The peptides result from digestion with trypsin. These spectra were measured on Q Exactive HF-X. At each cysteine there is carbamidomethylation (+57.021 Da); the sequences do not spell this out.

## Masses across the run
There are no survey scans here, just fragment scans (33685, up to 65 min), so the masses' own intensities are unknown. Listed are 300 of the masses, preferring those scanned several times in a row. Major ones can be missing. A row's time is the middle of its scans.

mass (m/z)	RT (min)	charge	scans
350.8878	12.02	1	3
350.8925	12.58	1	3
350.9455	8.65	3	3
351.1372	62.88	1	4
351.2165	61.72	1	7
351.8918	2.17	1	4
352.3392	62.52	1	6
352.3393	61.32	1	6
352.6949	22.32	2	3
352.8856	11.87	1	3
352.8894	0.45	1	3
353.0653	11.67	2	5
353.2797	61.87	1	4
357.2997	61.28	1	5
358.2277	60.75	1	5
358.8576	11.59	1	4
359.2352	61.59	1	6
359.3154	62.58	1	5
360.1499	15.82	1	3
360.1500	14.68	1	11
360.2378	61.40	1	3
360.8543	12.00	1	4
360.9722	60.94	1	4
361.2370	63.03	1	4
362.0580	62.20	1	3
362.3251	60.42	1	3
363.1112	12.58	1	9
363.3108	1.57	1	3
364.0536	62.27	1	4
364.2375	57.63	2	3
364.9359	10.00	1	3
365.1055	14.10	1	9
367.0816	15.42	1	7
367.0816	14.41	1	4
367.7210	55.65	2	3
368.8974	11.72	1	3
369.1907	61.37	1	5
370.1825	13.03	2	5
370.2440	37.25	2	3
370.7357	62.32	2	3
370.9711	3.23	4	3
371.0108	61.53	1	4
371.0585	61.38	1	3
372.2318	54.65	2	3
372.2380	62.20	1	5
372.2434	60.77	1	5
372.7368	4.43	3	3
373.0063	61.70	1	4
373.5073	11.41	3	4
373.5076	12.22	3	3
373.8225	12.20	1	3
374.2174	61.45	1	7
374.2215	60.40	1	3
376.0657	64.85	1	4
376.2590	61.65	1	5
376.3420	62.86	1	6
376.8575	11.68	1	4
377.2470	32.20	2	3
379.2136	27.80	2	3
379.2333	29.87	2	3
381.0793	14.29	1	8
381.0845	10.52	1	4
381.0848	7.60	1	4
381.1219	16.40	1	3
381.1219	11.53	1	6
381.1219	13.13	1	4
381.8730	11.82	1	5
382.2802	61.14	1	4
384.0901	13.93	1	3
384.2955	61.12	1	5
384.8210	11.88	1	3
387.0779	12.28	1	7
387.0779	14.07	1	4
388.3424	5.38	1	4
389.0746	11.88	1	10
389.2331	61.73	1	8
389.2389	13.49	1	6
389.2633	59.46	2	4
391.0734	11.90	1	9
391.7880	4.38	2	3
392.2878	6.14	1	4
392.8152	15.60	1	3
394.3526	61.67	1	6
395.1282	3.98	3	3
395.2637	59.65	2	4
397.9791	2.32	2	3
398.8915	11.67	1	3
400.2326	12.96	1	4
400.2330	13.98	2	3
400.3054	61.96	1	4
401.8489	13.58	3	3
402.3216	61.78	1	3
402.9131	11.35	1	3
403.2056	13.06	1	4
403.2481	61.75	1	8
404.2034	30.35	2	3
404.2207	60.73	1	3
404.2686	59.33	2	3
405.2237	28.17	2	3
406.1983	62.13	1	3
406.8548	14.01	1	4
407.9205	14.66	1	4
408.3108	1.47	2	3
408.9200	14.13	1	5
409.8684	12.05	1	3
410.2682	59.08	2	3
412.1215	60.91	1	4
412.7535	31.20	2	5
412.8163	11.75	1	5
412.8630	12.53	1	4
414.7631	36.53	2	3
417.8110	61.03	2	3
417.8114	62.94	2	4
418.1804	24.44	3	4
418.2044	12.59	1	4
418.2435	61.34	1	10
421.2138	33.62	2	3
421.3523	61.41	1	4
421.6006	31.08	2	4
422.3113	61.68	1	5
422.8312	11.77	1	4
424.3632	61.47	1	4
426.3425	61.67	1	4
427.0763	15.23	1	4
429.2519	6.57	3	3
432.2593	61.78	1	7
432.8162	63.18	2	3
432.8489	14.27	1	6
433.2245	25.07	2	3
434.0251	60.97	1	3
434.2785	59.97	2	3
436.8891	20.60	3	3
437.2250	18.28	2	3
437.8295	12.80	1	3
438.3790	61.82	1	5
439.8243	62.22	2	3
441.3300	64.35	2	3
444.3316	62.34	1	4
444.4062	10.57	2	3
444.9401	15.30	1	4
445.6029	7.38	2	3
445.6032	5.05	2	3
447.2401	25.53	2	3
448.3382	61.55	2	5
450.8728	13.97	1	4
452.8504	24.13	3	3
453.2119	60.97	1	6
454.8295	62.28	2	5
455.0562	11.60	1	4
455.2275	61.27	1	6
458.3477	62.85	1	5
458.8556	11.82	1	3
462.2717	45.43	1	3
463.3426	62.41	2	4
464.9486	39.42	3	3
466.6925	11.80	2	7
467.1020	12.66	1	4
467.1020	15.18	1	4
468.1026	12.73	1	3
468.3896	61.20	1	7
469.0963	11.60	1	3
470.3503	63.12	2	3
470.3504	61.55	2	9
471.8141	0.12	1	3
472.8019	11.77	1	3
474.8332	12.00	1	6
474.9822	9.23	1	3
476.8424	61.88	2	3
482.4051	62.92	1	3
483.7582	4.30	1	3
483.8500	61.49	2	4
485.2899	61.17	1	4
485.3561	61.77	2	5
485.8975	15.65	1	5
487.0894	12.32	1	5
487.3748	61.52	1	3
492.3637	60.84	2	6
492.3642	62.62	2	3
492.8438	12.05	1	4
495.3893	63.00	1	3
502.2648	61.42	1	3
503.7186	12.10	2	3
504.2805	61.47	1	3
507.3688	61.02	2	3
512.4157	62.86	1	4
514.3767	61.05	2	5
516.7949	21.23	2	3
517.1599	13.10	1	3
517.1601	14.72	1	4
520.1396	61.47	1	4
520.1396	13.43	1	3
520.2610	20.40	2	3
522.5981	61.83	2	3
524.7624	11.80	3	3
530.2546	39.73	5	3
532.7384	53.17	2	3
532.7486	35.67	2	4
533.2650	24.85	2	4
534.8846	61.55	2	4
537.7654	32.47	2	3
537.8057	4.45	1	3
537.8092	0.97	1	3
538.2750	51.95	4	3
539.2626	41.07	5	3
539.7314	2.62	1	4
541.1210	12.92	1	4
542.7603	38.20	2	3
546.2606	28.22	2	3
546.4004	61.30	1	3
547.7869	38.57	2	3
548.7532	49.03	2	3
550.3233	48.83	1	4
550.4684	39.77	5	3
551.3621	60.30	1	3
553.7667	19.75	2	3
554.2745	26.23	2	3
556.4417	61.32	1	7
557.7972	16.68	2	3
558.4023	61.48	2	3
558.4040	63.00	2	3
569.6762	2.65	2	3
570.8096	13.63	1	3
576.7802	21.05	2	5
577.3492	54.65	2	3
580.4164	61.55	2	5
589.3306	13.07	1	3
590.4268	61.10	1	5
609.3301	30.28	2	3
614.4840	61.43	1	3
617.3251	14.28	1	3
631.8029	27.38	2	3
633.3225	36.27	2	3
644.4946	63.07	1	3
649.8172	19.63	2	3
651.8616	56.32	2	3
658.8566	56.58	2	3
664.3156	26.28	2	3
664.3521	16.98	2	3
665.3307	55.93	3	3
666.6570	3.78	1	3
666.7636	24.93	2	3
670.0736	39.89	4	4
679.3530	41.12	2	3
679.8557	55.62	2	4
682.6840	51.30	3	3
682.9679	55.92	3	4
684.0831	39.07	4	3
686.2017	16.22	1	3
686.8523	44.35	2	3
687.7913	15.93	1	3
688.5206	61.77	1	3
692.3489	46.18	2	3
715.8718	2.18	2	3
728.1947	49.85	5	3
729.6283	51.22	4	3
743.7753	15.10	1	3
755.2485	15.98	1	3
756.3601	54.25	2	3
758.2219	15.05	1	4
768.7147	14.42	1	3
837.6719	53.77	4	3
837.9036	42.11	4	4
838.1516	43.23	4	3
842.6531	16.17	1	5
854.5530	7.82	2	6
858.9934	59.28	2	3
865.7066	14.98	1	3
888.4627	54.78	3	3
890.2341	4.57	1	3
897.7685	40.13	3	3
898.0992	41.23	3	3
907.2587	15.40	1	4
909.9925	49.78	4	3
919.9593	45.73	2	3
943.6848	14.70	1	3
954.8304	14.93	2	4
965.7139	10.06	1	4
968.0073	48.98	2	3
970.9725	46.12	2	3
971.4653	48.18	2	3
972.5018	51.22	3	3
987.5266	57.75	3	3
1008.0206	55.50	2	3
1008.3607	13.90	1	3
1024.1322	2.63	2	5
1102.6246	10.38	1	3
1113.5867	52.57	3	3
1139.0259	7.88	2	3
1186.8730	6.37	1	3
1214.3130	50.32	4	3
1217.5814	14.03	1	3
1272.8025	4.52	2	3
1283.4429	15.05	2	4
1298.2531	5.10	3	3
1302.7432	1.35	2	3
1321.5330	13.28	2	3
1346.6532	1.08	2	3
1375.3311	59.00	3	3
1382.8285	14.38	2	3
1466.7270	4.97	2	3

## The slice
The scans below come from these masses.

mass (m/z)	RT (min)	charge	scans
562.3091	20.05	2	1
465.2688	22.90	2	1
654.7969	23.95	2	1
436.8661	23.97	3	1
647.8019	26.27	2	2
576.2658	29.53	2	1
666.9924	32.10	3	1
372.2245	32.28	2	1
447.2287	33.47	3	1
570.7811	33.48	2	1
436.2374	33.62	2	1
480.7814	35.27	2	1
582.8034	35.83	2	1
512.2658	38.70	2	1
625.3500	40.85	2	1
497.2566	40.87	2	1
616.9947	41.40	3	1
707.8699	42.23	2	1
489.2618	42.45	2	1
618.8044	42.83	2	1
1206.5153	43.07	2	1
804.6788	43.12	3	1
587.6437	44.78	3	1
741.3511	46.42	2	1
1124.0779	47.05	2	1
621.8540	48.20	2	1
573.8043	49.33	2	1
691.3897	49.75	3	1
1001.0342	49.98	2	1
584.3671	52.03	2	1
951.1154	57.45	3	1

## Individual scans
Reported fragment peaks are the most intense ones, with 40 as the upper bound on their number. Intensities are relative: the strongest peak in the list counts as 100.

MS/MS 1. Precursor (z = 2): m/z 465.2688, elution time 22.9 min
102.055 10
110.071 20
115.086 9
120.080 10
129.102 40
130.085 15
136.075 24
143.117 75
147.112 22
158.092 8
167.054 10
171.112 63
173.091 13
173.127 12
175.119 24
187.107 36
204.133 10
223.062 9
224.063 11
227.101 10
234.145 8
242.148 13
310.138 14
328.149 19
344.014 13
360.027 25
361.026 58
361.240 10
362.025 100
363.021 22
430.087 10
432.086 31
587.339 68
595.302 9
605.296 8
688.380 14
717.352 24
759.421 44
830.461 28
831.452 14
Putative IDs: {"VAATPETIK": "very high, 99%"}
Assignments:
102.055  immonium E
129.102  y1-H2O
130.085  y1-NH3
143.117  a2
147.112  y1
171.112  b2
242.148  b3
310.138  internal-TPE-H2O
328.149  internal-TPE
361.240  y3
587.339  y5
688.380  y6
759.421  y7
830.461  y8

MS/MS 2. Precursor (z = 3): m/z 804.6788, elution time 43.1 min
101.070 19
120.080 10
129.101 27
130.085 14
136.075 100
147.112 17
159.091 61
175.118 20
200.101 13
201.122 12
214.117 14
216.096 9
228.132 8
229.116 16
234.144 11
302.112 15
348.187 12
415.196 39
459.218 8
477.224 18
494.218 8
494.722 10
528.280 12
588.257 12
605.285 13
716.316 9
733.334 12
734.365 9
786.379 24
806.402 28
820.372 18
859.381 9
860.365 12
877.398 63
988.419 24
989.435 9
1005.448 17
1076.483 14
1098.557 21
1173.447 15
Putative IDs: {"IDWLDDEGNDYAQGSQQENSK": "very high, 99%"}
Assignments:
101.070  immonium Q
129.101  y1-H2O
130.085  y1-NH3
136.075  immonium Y
147.112  y1
159.091  immonium W
200.101  internal-AQ
201.122  a2
216.096  internal-SQ
229.116  b2
234.144  y2
302.112  internal-DW
348.187  y3
415.196  b3
459.218  y4-H2O
477.224  y4
494.218  y9-H2O++
494.722  y9-NH3++
528.280  b4
588.257  y5-NH3
605.285  y5
716.316  y6-NH3
733.334  y6
820.372  y7
859.381  y8-H2O
860.365  y8-NH3
877.398  y8
988.419  y9-NH3
1005.448  y9
1076.483  y10
1173.447  b10

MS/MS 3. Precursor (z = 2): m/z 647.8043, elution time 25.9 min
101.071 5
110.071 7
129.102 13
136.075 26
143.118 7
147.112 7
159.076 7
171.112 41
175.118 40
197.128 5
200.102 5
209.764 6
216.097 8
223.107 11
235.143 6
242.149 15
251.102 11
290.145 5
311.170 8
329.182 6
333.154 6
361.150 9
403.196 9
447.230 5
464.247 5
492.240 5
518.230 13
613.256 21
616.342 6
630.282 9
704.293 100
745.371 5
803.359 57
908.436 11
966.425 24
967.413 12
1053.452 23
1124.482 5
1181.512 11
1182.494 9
Putative IDs: {"LGASYVGENNDR": "very high, 99%"}
Assignments:
136.075  immonium Y
143.118  a2
159.076  internal-AS
171.112  b2
175.118  y1
216.097  internal-GAS
223.107  internal-SY-CO
242.149  b3
251.102  internal-SY
290.145  y2
311.170  b4-H2O
329.182  b4
464.247  a5
492.240  b5
518.230  y4
704.293  y6
803.359  y7
966.425  y8
1053.452  y9
1124.482  y10
1181.512  y11

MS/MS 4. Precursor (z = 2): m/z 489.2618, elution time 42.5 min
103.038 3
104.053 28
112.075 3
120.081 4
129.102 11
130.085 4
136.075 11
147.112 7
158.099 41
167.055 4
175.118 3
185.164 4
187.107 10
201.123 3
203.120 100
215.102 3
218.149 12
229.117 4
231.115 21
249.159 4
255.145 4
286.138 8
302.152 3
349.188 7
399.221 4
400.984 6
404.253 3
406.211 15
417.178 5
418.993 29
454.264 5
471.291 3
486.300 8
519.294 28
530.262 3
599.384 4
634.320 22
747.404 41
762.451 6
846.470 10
Putative IDs: {"MVIDLGMAK": "very high, 99%"}
Assignments:
104.053  immonium M
129.102  y1-H2O
130.085  y1-NH3
147.112  y1
201.123  y2-NH3
203.120  a2
218.149  y2
229.117  internal-ID
231.115  b2
286.138  internal-DLG
302.152  internal-LGM
349.188  y3
399.221  internal-IDLG
406.211  y4
417.178  internal-DLGM
519.294  y5
634.320  y6
747.404  y7
846.470  y8

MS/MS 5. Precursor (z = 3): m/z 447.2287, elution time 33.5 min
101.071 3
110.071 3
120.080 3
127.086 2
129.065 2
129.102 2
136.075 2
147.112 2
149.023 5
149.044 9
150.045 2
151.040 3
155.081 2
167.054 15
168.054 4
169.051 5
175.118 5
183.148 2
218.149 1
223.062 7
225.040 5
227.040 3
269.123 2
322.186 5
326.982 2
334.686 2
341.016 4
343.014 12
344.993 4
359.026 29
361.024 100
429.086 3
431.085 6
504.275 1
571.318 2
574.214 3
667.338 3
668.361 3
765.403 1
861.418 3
Putative IDs: {"PGNPIGHYITDR": "moderate, 80%", "other": "very low, 20%"}
Assignments:
110.071  immonium H
127.086  a2
136.075  immonium Y
155.081  b2
175.118  y1
269.123  b3
504.275  y4
667.338  y5
861.418  y7

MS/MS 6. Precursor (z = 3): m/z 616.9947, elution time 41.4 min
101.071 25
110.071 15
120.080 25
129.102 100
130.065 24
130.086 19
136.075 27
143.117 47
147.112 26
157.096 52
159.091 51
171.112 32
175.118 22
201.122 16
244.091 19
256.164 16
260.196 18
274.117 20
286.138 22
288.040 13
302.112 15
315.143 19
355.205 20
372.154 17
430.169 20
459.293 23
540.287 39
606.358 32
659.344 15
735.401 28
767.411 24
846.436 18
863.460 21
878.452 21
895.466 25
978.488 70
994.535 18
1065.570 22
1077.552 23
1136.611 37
Putative IDs: {"VADWQIAAVQNIGQHAK": "very high, 99%"}
Assignments:
101.071  immonium Q
110.071  immonium H
129.102  y1-H2O
130.086  y1-NH3
143.117  a2
147.112  y1
159.091  immonium W
171.112  b2
201.122  y2-NH3
256.164  internal-IAA
286.138  b3
355.205  y3
430.169  internal-DWQ
540.287  y5
767.411  y7
878.452  y8-NH3
895.466  y8
994.535  y9
1065.570  y10
1136.611  y11

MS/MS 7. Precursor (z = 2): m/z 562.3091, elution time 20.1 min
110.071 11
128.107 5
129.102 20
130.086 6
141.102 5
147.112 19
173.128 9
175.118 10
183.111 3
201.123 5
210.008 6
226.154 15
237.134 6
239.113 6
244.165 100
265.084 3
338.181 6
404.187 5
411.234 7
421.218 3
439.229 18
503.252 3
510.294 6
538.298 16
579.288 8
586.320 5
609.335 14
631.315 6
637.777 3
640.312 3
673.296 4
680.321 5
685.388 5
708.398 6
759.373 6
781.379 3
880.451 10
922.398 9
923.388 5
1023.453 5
Putative IDs: {"VTTHVAVGDPK": "very high, 99%"}
Assignments:
110.071  immonium H
129.102  y1-H2O
130.086  y1-NH3
147.112  y1
173.128  a2
183.111  b2-H2O
201.123  b2
226.154  y2-H2O
237.134  internal-HV
239.113  internal-TH
244.165  y2
338.181  internal-THV
411.234  a4
421.218  b4-H2O
439.229  b4
538.298  b5
586.320  y6
609.335  b6
685.388  y7
708.398  b7
880.451  b9

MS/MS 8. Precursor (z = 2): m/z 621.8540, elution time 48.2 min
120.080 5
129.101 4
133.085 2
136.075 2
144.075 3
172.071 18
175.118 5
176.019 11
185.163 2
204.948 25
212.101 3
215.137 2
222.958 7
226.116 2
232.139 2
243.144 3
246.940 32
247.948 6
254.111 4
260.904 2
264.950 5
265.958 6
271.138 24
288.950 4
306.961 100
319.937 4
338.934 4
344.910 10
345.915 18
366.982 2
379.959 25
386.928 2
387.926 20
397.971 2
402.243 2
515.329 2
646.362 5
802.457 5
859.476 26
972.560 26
Putative IDs: {"NGVIGGVMLGLGR": "very high, 99%"}
Assignments:
144.075  a2
172.071  b2
175.118  y1
232.139  y2
243.144  a3
254.111  b3-NH3
271.138  b3
402.243  y4
515.329  y5
646.362  y6
802.457  y8
859.476  y9
972.560  y10

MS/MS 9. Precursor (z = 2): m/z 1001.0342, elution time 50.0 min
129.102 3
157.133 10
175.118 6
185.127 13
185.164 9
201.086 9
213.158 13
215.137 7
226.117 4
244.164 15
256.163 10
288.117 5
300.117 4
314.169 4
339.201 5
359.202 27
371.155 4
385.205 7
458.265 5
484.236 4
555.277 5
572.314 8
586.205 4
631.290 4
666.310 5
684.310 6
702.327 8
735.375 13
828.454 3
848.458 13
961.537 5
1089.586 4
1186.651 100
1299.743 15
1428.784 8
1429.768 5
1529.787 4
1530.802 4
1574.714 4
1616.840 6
Putative IDs: {"AIAESTELPQILYNVPSR": "very high, 99%"}
Assignments:
157.133  a2
175.118  y1
185.127  b2
201.086  internal-AE
226.117  internal-PQ
256.163  b3
288.117  internal-AES
314.169  internal-IAE
339.201  internal-LPQ
359.202  y3
385.205  b4
458.265  y4
555.277  b6-H2O
572.314  y5
684.310  b7-H2O
702.327  b7
735.375  y6
848.458  y7
961.537  y8
1089.586  y9
1186.651  y10
1299.743  y11
1428.784  y12
1429.768  b13
1616.840  y14

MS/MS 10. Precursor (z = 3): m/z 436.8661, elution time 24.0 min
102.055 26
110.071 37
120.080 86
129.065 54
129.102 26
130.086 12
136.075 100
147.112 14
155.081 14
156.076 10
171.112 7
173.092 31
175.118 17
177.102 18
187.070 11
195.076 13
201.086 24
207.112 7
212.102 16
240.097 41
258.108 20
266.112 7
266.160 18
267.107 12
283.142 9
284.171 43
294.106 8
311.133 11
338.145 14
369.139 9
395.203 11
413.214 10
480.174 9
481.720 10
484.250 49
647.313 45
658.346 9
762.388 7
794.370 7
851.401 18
Putative IDs: {"EQAEGFYAEHK": "very high, 99%"}
Assignments:
102.055  a1
110.071  immonium H
120.080  immonium F
129.102  y1-H2O
130.086  y1-NH3
136.075  immonium Y
147.112  y1
173.092  internal-AE-CO
187.070  internal-EG
201.086  internal-AE
207.112  y3++
240.097  b2-H2O
258.108  b2
266.160  y2-H2O
267.107  internal-EH
284.171  y2
311.133  b3-H2O
338.145  internal-AEH
395.203  y3-H2O
413.214  y3
481.720  y8-H2O++
484.250  y4
647.313  y5
851.401  y7

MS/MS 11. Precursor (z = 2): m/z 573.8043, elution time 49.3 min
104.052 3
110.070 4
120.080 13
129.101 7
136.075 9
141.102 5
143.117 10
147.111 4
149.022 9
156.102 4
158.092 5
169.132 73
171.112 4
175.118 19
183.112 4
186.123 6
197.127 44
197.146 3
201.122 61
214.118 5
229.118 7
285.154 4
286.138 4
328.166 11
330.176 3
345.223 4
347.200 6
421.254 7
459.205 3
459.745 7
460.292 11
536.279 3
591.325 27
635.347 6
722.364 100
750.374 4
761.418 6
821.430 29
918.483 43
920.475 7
Putative IDs: {"DIPVMMLTAR": "very high, 99%"}
Assignments:
104.052  immonium M
158.092  y1-NH3
169.132  internal-PV-CO
175.118  y1
197.127  internal-PV
201.122  a2
229.118  b2
328.166  internal-PVM
330.176  y3-NH3
347.200  y3
459.205  internal-PVMM
459.745  y8++
591.325  y5
722.364  y6
821.430  y7
918.483  y8

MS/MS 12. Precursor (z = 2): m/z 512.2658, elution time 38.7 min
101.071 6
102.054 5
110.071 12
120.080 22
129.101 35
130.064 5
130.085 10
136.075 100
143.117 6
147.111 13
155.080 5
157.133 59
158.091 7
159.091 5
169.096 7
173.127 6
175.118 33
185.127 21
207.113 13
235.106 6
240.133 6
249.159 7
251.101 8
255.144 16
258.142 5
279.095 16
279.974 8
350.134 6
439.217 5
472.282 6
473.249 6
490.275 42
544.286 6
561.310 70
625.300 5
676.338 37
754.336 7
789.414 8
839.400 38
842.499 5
Putative IDs: {"ALYDAPAFR": "very high, 99%"}
Assignments:
120.080  immonium F
136.075  immonium Y
157.133  a2
158.091  y1-NH3
169.096  internal-AP
175.118  y1
185.127  b2
240.133  internal-APA
251.101  internal-YD-CO
279.095  internal-YD
350.134  internal-YDA
473.249  y4-NH3
490.275  y4
544.286  y5-NH3
561.310  y5
676.338  y6
839.400  y7

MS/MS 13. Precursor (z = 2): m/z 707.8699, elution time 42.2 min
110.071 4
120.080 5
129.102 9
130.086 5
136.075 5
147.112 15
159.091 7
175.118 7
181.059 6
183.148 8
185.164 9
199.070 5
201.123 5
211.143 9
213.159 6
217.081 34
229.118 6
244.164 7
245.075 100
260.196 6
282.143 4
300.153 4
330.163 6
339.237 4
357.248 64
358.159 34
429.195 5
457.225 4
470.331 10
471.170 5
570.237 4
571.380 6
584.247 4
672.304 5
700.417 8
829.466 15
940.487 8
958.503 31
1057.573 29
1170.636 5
Putative IDs: {"DEIVEEETLPLK": "very high, 99%"}
Assignments:
129.102  y1-H2O
130.086  y1-NH3
147.112  y1
183.148  internal-LP-CO
185.164  internal-IV-CO
201.123  internal-VE-CO
211.143  internal-LP
213.159  internal-IV
217.081  a2
229.118  internal-VE
245.075  b2
260.196  y2
330.163  a3
339.237  y3-H2O
357.248  y3
358.159  b3
457.225  b4
470.331  y4
571.380  y5
700.417  y6
829.466  y7
940.487  y8-H2O
958.503  y8
1057.573  y9

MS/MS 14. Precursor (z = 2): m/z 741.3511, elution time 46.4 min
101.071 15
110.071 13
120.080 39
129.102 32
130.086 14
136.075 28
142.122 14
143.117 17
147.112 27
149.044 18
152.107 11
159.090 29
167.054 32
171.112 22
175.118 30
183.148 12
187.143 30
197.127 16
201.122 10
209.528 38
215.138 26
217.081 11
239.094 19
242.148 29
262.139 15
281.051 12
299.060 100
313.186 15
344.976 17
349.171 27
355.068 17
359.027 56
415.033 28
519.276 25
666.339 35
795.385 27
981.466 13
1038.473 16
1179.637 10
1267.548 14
Putative IDs: {"LTDNGWEFGLSDK": "very high, 99%"}
Assignments:
120.080  immonium F
129.102  y1-H2O
130.086  y1-NH3
147.112  y1
159.090  immonium W
187.143  a2
197.127  b2-H2O
215.138  b2
262.139  y2
349.171  y3
519.276  y5
666.339  y6
795.385  y7
981.466  y8
1038.473  y9
1267.548  y11

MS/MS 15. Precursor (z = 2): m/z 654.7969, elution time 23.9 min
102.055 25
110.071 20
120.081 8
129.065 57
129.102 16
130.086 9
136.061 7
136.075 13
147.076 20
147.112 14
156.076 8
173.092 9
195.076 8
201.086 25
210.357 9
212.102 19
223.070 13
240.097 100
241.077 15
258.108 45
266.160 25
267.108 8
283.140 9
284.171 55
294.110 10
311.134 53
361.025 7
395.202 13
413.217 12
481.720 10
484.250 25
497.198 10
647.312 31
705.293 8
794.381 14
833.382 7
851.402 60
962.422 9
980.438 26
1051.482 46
The same neutral mass as scan 10, at another charge and at about the same time. Shared peaks include scan 10's b2, y1, y2, y3, y4, y5 and y7.
Putative IDs: {"EQAEGFYAEHK": "very high, 99%"}
Assignments:
102.055  a1
110.071  immonium H
120.081  immonium F
129.102  y1-H2O
130.086  y1-NH3
136.075  immonium Y
147.112  y1
173.092  internal-AE-CO
201.086  internal-AE
240.097  b2-H2O
258.108  b2
266.160  y2-H2O
267.108  internal-EH
284.171  y2
311.134  b3-H2O
395.202  y3-H2O
413.217  y3
481.720  y8-H2O++
484.250  y4
497.198  b5-H2O
647.312  y5
794.381  y6
851.402  y7
980.438  y8
1051.482  y9

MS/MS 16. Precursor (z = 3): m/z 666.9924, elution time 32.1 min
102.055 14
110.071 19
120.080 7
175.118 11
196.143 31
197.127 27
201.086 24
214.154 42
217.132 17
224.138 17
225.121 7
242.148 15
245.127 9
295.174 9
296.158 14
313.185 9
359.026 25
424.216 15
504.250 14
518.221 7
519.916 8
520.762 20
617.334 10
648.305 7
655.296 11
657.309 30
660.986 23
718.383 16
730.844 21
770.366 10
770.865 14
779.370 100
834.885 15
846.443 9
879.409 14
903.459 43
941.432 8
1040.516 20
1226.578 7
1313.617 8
Putative IDs: {"QLAEPFSGEHGQTLNTNR": "very high, 99%"}
Assignments:
102.055  immonium E
110.071  immonium H
120.080  immonium F
175.118  y1
201.086  internal-AE
214.154  a2
217.132  internal-PF-CO
224.138  b2-H2O
225.121  b2-NH3
242.148  b2
245.127  internal-PF
295.174  b3-H2O
296.158  b3-NH3
313.185  b3
424.216  b4-H2O
504.250  y4
518.221  internal-PFSGE
520.762  y9++
617.334  y5
648.305  y12-H2O++
657.309  y12++
660.986  precursor-H2O+++
718.383  y6
730.844  y13++
770.366  y14-H2O++
770.865  y14-H2O++ iso1
779.370  y14++
834.885  y15-H2O++
846.443  y7
879.409  y16++
903.459  y8
941.432  b9-H2O
1040.516  y9
1226.578  y11
1313.617  y12

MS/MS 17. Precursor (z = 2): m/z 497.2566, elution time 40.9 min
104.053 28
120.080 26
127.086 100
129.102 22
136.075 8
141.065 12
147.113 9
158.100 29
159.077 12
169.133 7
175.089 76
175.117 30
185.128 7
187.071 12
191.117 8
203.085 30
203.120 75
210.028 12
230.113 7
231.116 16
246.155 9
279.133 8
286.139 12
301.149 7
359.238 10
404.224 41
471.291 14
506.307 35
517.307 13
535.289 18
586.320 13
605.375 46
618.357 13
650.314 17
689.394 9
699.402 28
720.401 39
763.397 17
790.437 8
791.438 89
Against scan 4, this peptide measures about 15.99 Da heavier. The peaks in common include that scan's b2 and y1. Shifted by that mass: scan 4's y5 to 535.289, y6 to 650.314, y7 to 763.397.
Putative IDs: {"MVIDLGM(ox)AK": "very high, 98%"}
Assignments:
104.053  immonium M
129.102  y1-H2O
147.113  y1
203.120  a2
231.116  b2
471.291  y5-CH4SO
535.289  y5
586.320  y6-CH4SO
650.314  y6
699.402  y7-CH4SO
763.397  y7

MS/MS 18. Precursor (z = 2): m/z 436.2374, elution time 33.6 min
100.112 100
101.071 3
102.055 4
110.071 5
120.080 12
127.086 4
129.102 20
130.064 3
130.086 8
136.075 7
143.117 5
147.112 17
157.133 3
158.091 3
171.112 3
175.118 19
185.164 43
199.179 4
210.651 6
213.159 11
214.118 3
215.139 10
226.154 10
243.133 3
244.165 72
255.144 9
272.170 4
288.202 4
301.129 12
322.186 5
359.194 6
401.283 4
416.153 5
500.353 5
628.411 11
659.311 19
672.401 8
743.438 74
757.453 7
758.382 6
Putative IDs: {"LVNWDPK": "very high, 99%"}
Assignments:
129.102  y1-H2O
130.086  y1-NH3
147.112  y1
185.164  a2
213.159  b2
226.154  y2-H2O
244.165  y2
359.194  y3
416.153  internal-NWD
659.311  y5
758.382  y6

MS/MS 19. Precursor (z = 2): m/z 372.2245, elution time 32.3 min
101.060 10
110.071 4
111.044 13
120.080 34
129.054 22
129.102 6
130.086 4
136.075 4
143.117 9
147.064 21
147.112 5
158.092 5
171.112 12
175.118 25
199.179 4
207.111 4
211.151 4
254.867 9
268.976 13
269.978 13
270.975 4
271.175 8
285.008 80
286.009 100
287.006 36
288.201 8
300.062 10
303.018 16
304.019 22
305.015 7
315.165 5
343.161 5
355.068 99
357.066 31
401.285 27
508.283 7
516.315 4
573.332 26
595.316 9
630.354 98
Putative IDs: {"LGGDILR": "very high, 98%"}
Assignments:
143.117  a2
158.092  y1-NH3
171.112  b2
175.118  y1
271.175  y2-NH3
288.201  y2
315.165  a4
343.161  b4
401.285  y3
516.315  y4
573.332  y5
630.354  y6

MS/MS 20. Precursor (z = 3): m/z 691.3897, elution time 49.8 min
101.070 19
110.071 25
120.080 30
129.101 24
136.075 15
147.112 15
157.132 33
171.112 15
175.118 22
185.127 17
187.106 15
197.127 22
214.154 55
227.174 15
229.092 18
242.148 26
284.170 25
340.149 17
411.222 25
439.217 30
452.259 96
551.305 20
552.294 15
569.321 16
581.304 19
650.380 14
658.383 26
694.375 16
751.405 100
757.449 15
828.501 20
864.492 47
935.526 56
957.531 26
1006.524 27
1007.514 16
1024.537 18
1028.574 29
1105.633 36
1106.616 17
Putative IDs: {"QIDVLVNNAGLALGLEPAHK": "very high, 99%"}
Assignments:
101.070  a1
110.071  immonium H
129.101  y1-H2O
147.112  y1
157.132  internal-LA-CO
171.112  internal-GL
185.127  internal-LA
214.154  a2
229.092  internal-NN
242.148  b2
284.170  y2
340.149  b3-NH3
411.222  internal-LEPA
439.217  b4-NH3
452.259  y4
552.294  b5-NH3
569.321  b5
581.304  y5
650.380  b6-H2O
694.375  y6
751.405  y7
864.492  y8
935.526  y9
1006.524  b10-H2O
1007.514  b10-NH3
1024.537  b10
1105.633  y11

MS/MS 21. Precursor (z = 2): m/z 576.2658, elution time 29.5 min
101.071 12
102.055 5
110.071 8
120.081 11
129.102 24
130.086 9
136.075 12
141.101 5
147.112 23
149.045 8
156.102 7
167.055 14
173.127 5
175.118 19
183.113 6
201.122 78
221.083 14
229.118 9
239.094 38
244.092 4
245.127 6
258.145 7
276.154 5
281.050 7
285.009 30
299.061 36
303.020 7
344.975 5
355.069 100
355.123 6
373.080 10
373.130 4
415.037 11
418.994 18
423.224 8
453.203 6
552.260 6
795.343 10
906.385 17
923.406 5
Putative IDs: not identified

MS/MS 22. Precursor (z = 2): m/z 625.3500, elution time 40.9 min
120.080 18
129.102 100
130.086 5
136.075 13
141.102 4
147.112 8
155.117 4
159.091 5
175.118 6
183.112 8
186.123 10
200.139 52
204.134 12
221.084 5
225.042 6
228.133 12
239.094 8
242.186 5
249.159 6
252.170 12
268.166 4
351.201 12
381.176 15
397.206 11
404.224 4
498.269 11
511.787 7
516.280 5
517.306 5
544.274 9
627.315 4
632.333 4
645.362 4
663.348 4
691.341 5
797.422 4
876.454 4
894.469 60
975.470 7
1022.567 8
Putative IDs: {"NLKPGLEFFGK": "very high, 99%"}
Assignments:
120.080  immonium F
129.102  y1-H2O
130.086  y1-NH3
147.112  y1
186.123  y2-H2O
200.139  a2
204.134  y2
228.133  b2
242.186  internal-LK
268.166  internal-PGL
351.201  y3
397.206  internal-PGLE
498.269  y4
511.787  y9++
544.274  internal-PGLEF
627.315  y5
691.341  internal-PGLEFF
797.422  y7
876.454  y8-H2O
894.469  y8
1022.567  y9

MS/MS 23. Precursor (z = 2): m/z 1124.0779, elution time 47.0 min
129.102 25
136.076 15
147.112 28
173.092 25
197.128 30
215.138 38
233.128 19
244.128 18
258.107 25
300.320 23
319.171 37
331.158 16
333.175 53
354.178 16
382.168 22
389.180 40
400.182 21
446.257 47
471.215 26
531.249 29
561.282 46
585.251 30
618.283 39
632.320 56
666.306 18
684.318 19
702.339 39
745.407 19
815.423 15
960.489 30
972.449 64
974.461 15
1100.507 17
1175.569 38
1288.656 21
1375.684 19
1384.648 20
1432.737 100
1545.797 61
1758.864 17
Putative IDs: {"TAASSAGGVIGSLSQSQLADIGEK": "very high, 99%"}
Assignments:
129.102  y1-H2O
147.112  y1
173.092  b2
244.128  b3
331.158  b4
333.175  y3
400.182  b5-H2O
446.257  y4
471.215  b6-H2O
561.282  y5
585.251  b8-H2O
632.320  y6
684.318  b9-H2O
702.339  b9
745.407  y7
815.423  b10
960.489  y9
1175.569  y11
1288.656  y12
1375.684  y13
1432.737  y14
1545.797  y15

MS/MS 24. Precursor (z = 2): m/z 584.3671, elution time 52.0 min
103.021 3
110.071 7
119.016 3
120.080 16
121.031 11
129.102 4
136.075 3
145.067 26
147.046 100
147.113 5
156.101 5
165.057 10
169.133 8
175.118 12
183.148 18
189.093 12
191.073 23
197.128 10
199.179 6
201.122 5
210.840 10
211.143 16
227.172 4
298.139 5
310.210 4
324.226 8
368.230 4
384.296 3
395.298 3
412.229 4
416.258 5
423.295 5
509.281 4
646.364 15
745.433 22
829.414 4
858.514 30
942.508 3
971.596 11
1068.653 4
Putative IDs: {"VPIIVFNPLR": "very high, 99%"}
Assignments:
120.080  immonium F
169.133  a2
175.118  y1
197.128  b2
310.210  b3
324.226  internal-PII
368.230  y3-NH3
395.298  a4
423.295  b4
646.364  y5
745.433  y6
858.514  y7
971.596  y8
1068.653  y9

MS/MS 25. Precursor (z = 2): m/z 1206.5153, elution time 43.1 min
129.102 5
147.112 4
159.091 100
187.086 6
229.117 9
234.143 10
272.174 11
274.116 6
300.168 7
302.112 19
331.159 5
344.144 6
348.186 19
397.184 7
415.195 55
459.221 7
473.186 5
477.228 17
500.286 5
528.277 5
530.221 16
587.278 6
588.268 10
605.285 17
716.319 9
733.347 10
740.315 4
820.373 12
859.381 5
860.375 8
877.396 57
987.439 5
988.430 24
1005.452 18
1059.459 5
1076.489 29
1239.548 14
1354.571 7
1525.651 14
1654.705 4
Same neutral mass as scan 2, in a different charge state and at about the same time. Recurring here: that scan's y3, y4, y5, y6, y7, y8, y9 and y10.
Putative IDs: {"IDWLDDEGNDYAQGSQQENSK": "very high, 99%"}
Assignments:
129.102  y1-H2O
147.112  y1
159.091  immonium W
229.117  b2
234.143  y2
272.174  internal-WL-CO
274.116  internal-DW-CO
300.168  internal-WL
302.112  internal-DW
331.159  y3-NH3
344.144  internal-LDD
348.186  y3
397.184  b3-H2O
415.195  b3
459.221  y4-H2O
473.186  internal-LDDE
477.228  y4
500.286  a4
528.277  b4
530.221  internal-DWLD
587.278  y5-H2O
605.285  y5
716.319  y6-NH3
733.347  y6
740.315  b6-H2O
820.373  y7
859.381  y8-H2O
860.375  y8-NH3
877.396  y8
987.439  y9-H2O
988.430  y9-NH3
1005.452  y9
1059.459  y10-NH3
1076.489  y10
1239.548  y11
1354.571  y12
1525.651  y14

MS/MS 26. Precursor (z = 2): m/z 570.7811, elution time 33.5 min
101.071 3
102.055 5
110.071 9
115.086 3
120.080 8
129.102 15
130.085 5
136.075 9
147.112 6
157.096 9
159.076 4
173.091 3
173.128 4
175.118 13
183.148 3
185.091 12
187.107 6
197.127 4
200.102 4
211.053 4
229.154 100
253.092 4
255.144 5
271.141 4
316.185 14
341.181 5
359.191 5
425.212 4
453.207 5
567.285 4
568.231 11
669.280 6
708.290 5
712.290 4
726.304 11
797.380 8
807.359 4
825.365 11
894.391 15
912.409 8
Putative IDs: {"TGTVLTYDDR": "high, 85%", "other": "very low, 15%"}
Assignments:
136.075  immonium Y
159.076  b2
175.118  y1
341.181  b4-H2O
359.191  b4
568.231  y4
669.280  y5

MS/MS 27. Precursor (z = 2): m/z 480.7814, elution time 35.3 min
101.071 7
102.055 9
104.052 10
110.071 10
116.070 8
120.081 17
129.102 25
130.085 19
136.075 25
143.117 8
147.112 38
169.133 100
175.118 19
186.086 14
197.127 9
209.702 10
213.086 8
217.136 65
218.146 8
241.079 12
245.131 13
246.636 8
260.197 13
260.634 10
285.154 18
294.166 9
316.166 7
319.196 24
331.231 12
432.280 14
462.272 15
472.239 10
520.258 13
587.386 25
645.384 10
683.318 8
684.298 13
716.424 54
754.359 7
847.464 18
Putative IDs: {"LMANVLTAK": "very high, 99%"}
Assignments:
104.052  immonium M
129.102  y1-H2O
130.085  y1-NH3
147.112  y1
217.136  a2
218.146  y2
245.131  b2
285.154  internal-ANV
316.166  b3
319.196  y3
432.280  y4
645.384  y6
716.424  y7
847.464  y8
Probably co-isolated: RHPEYAVSVLLR, charge 3, m/z 480.61; its peaks: y1 175.118, b2 294.166, b4 520.258, y5 587.386, b5 683.318, b6 754.359

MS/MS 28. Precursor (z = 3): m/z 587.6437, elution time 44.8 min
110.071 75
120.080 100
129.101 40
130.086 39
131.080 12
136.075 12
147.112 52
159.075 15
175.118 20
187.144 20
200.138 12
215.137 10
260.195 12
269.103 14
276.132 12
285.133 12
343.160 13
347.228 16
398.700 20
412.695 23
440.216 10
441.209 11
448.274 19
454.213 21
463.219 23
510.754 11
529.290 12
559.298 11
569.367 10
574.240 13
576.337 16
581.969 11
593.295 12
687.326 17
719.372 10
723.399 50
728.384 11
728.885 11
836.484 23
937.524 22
Putative IDs: {"TGFHMLHTLFQTSLK": "very high, 99%"}
Assignments:
110.071  immonium H
120.080  immonium F
129.101  y1-H2O
130.086  y1-NH3
131.080  a2
147.112  y1
159.075  b2
187.144  internal-TL-CO
215.137  internal-TL
260.195  y2
269.103  internal-HM
276.132  internal-FQ
285.133  internal-FH
347.228  y3
412.695  b7++
448.274  y4
454.213  b8-H2O++
463.219  b8++
510.754  b9-H2O++
529.290  y9-NH3++
574.240  b5
576.337  y5
581.969  precursor-NH3+++
593.295  b10++
687.326  b6
723.399  y6
728.384  y12++
728.885  y12++ iso1
836.484  y7
937.524  y8

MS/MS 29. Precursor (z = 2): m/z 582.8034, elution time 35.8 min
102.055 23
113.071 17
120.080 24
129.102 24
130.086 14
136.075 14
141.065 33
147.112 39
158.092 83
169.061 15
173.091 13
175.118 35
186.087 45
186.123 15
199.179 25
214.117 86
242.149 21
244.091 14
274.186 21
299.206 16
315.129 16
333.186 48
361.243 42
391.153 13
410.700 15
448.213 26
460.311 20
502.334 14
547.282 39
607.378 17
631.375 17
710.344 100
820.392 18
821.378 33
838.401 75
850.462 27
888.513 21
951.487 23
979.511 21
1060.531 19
Putative IDs: {"GGVIQYVDASR": "very high, 99%"}
Assignments:
136.075  immonium Y
158.092  y1-NH3
175.118  y1
186.123  a3
214.117  b3
242.149  internal-IQ
333.186  y3
410.700  y7-H2O++
448.213  y4
547.282  y5
710.344  y6
820.392  y7-H2O
821.378  y7-NH3
838.401  y7
951.487  y8

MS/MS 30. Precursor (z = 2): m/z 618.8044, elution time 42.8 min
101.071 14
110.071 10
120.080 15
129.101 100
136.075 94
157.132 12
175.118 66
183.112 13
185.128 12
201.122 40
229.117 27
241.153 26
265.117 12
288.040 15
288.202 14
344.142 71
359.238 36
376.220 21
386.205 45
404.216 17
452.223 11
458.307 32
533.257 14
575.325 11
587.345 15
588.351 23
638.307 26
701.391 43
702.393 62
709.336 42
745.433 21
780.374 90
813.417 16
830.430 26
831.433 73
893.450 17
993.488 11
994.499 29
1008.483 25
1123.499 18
Putative IDs: {"LDDIAAWNYR": "very high, 99%"}
Assignments:
136.075  immonium Y
157.132  internal-IA-CO
175.118  y1
185.128  internal-IA
201.122  a2
229.117  b2
344.142  b3
452.223  y3
638.307  y4
709.336  y5
780.374  y6
893.450  y7
1008.483  y8
1123.499  y9

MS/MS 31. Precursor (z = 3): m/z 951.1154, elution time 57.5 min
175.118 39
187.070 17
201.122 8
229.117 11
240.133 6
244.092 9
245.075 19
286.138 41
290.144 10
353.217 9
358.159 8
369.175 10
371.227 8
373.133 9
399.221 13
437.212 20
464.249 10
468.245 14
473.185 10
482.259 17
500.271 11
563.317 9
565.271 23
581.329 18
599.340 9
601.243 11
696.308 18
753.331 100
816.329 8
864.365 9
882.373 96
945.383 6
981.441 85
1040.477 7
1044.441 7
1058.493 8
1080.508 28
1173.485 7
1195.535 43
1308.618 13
Putative IDs: {"EGVITVEEGSGLENELDVVEGMQFDR": "very high, 99%"}
Assignments:
175.118  y1
187.070  b2
201.122  internal-TV
229.117  internal-VE
244.092  internal-EN
286.138  b3
290.144  y2
358.159  internal-VEE
371.227  a4
373.133  internal-ENE
399.221  b4
437.212  y3
482.259  b5-H2O
500.271  b5
565.271  y4
581.329  b6-H2O
599.340  b6
696.308  y5
753.331  y6
864.365  y7-H2O
882.373  y7
981.441  y8
1040.477  b11-H2O
1058.493  b11
1080.508  y9
1195.535  y10
1308.618  y11

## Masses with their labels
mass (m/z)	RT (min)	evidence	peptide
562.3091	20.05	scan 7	VTTHVAVGDPK
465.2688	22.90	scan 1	VAATPETIK
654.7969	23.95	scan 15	EQAEGFYAEHK
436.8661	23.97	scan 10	EQAEGFYAEHK
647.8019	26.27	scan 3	LGASYVGENNDR
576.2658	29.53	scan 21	unassigned
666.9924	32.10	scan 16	QLAEPFSGEHGQTLNTNR
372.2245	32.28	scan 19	LGGDILR
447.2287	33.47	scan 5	PGNPIGHYITDR (uncertain)
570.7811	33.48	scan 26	TGTVLTYDDR
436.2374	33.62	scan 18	LVNWDPK
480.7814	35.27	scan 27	LMANVLTAK
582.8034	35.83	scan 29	GGVIQYVDASR
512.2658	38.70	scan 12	ALYDAPAFR
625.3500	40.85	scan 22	NLKPGLEFFGK
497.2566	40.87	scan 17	MVIDLGM(ox)AK
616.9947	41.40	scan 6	VADWQIAAVQNIGQHAK
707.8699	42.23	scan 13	DEIVEEETLPLK
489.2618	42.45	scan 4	MVIDLGMAK
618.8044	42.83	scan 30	LDDIAAWNYR
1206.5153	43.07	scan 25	IDWLDDEGNDYAQGSQQENSK
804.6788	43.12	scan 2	IDWLDDEGNDYAQGSQQENSK
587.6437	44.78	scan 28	TGFHMLHTLFQTSLK
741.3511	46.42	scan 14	LTDNGWEFGLSDK
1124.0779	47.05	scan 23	TAASSAGGVIGSLSQSQLADIGEK
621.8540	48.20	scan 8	NGVIGGVMLGLGR
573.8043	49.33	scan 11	DIPVMMLTAR
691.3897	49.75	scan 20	QIDVLVNNAGLALGLEPAHK
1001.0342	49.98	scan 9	AIAESTELPQILYNVPSR
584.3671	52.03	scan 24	VPIIVFNPLR
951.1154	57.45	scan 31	EGVITVEEGSGLENELDVVEGMQFDR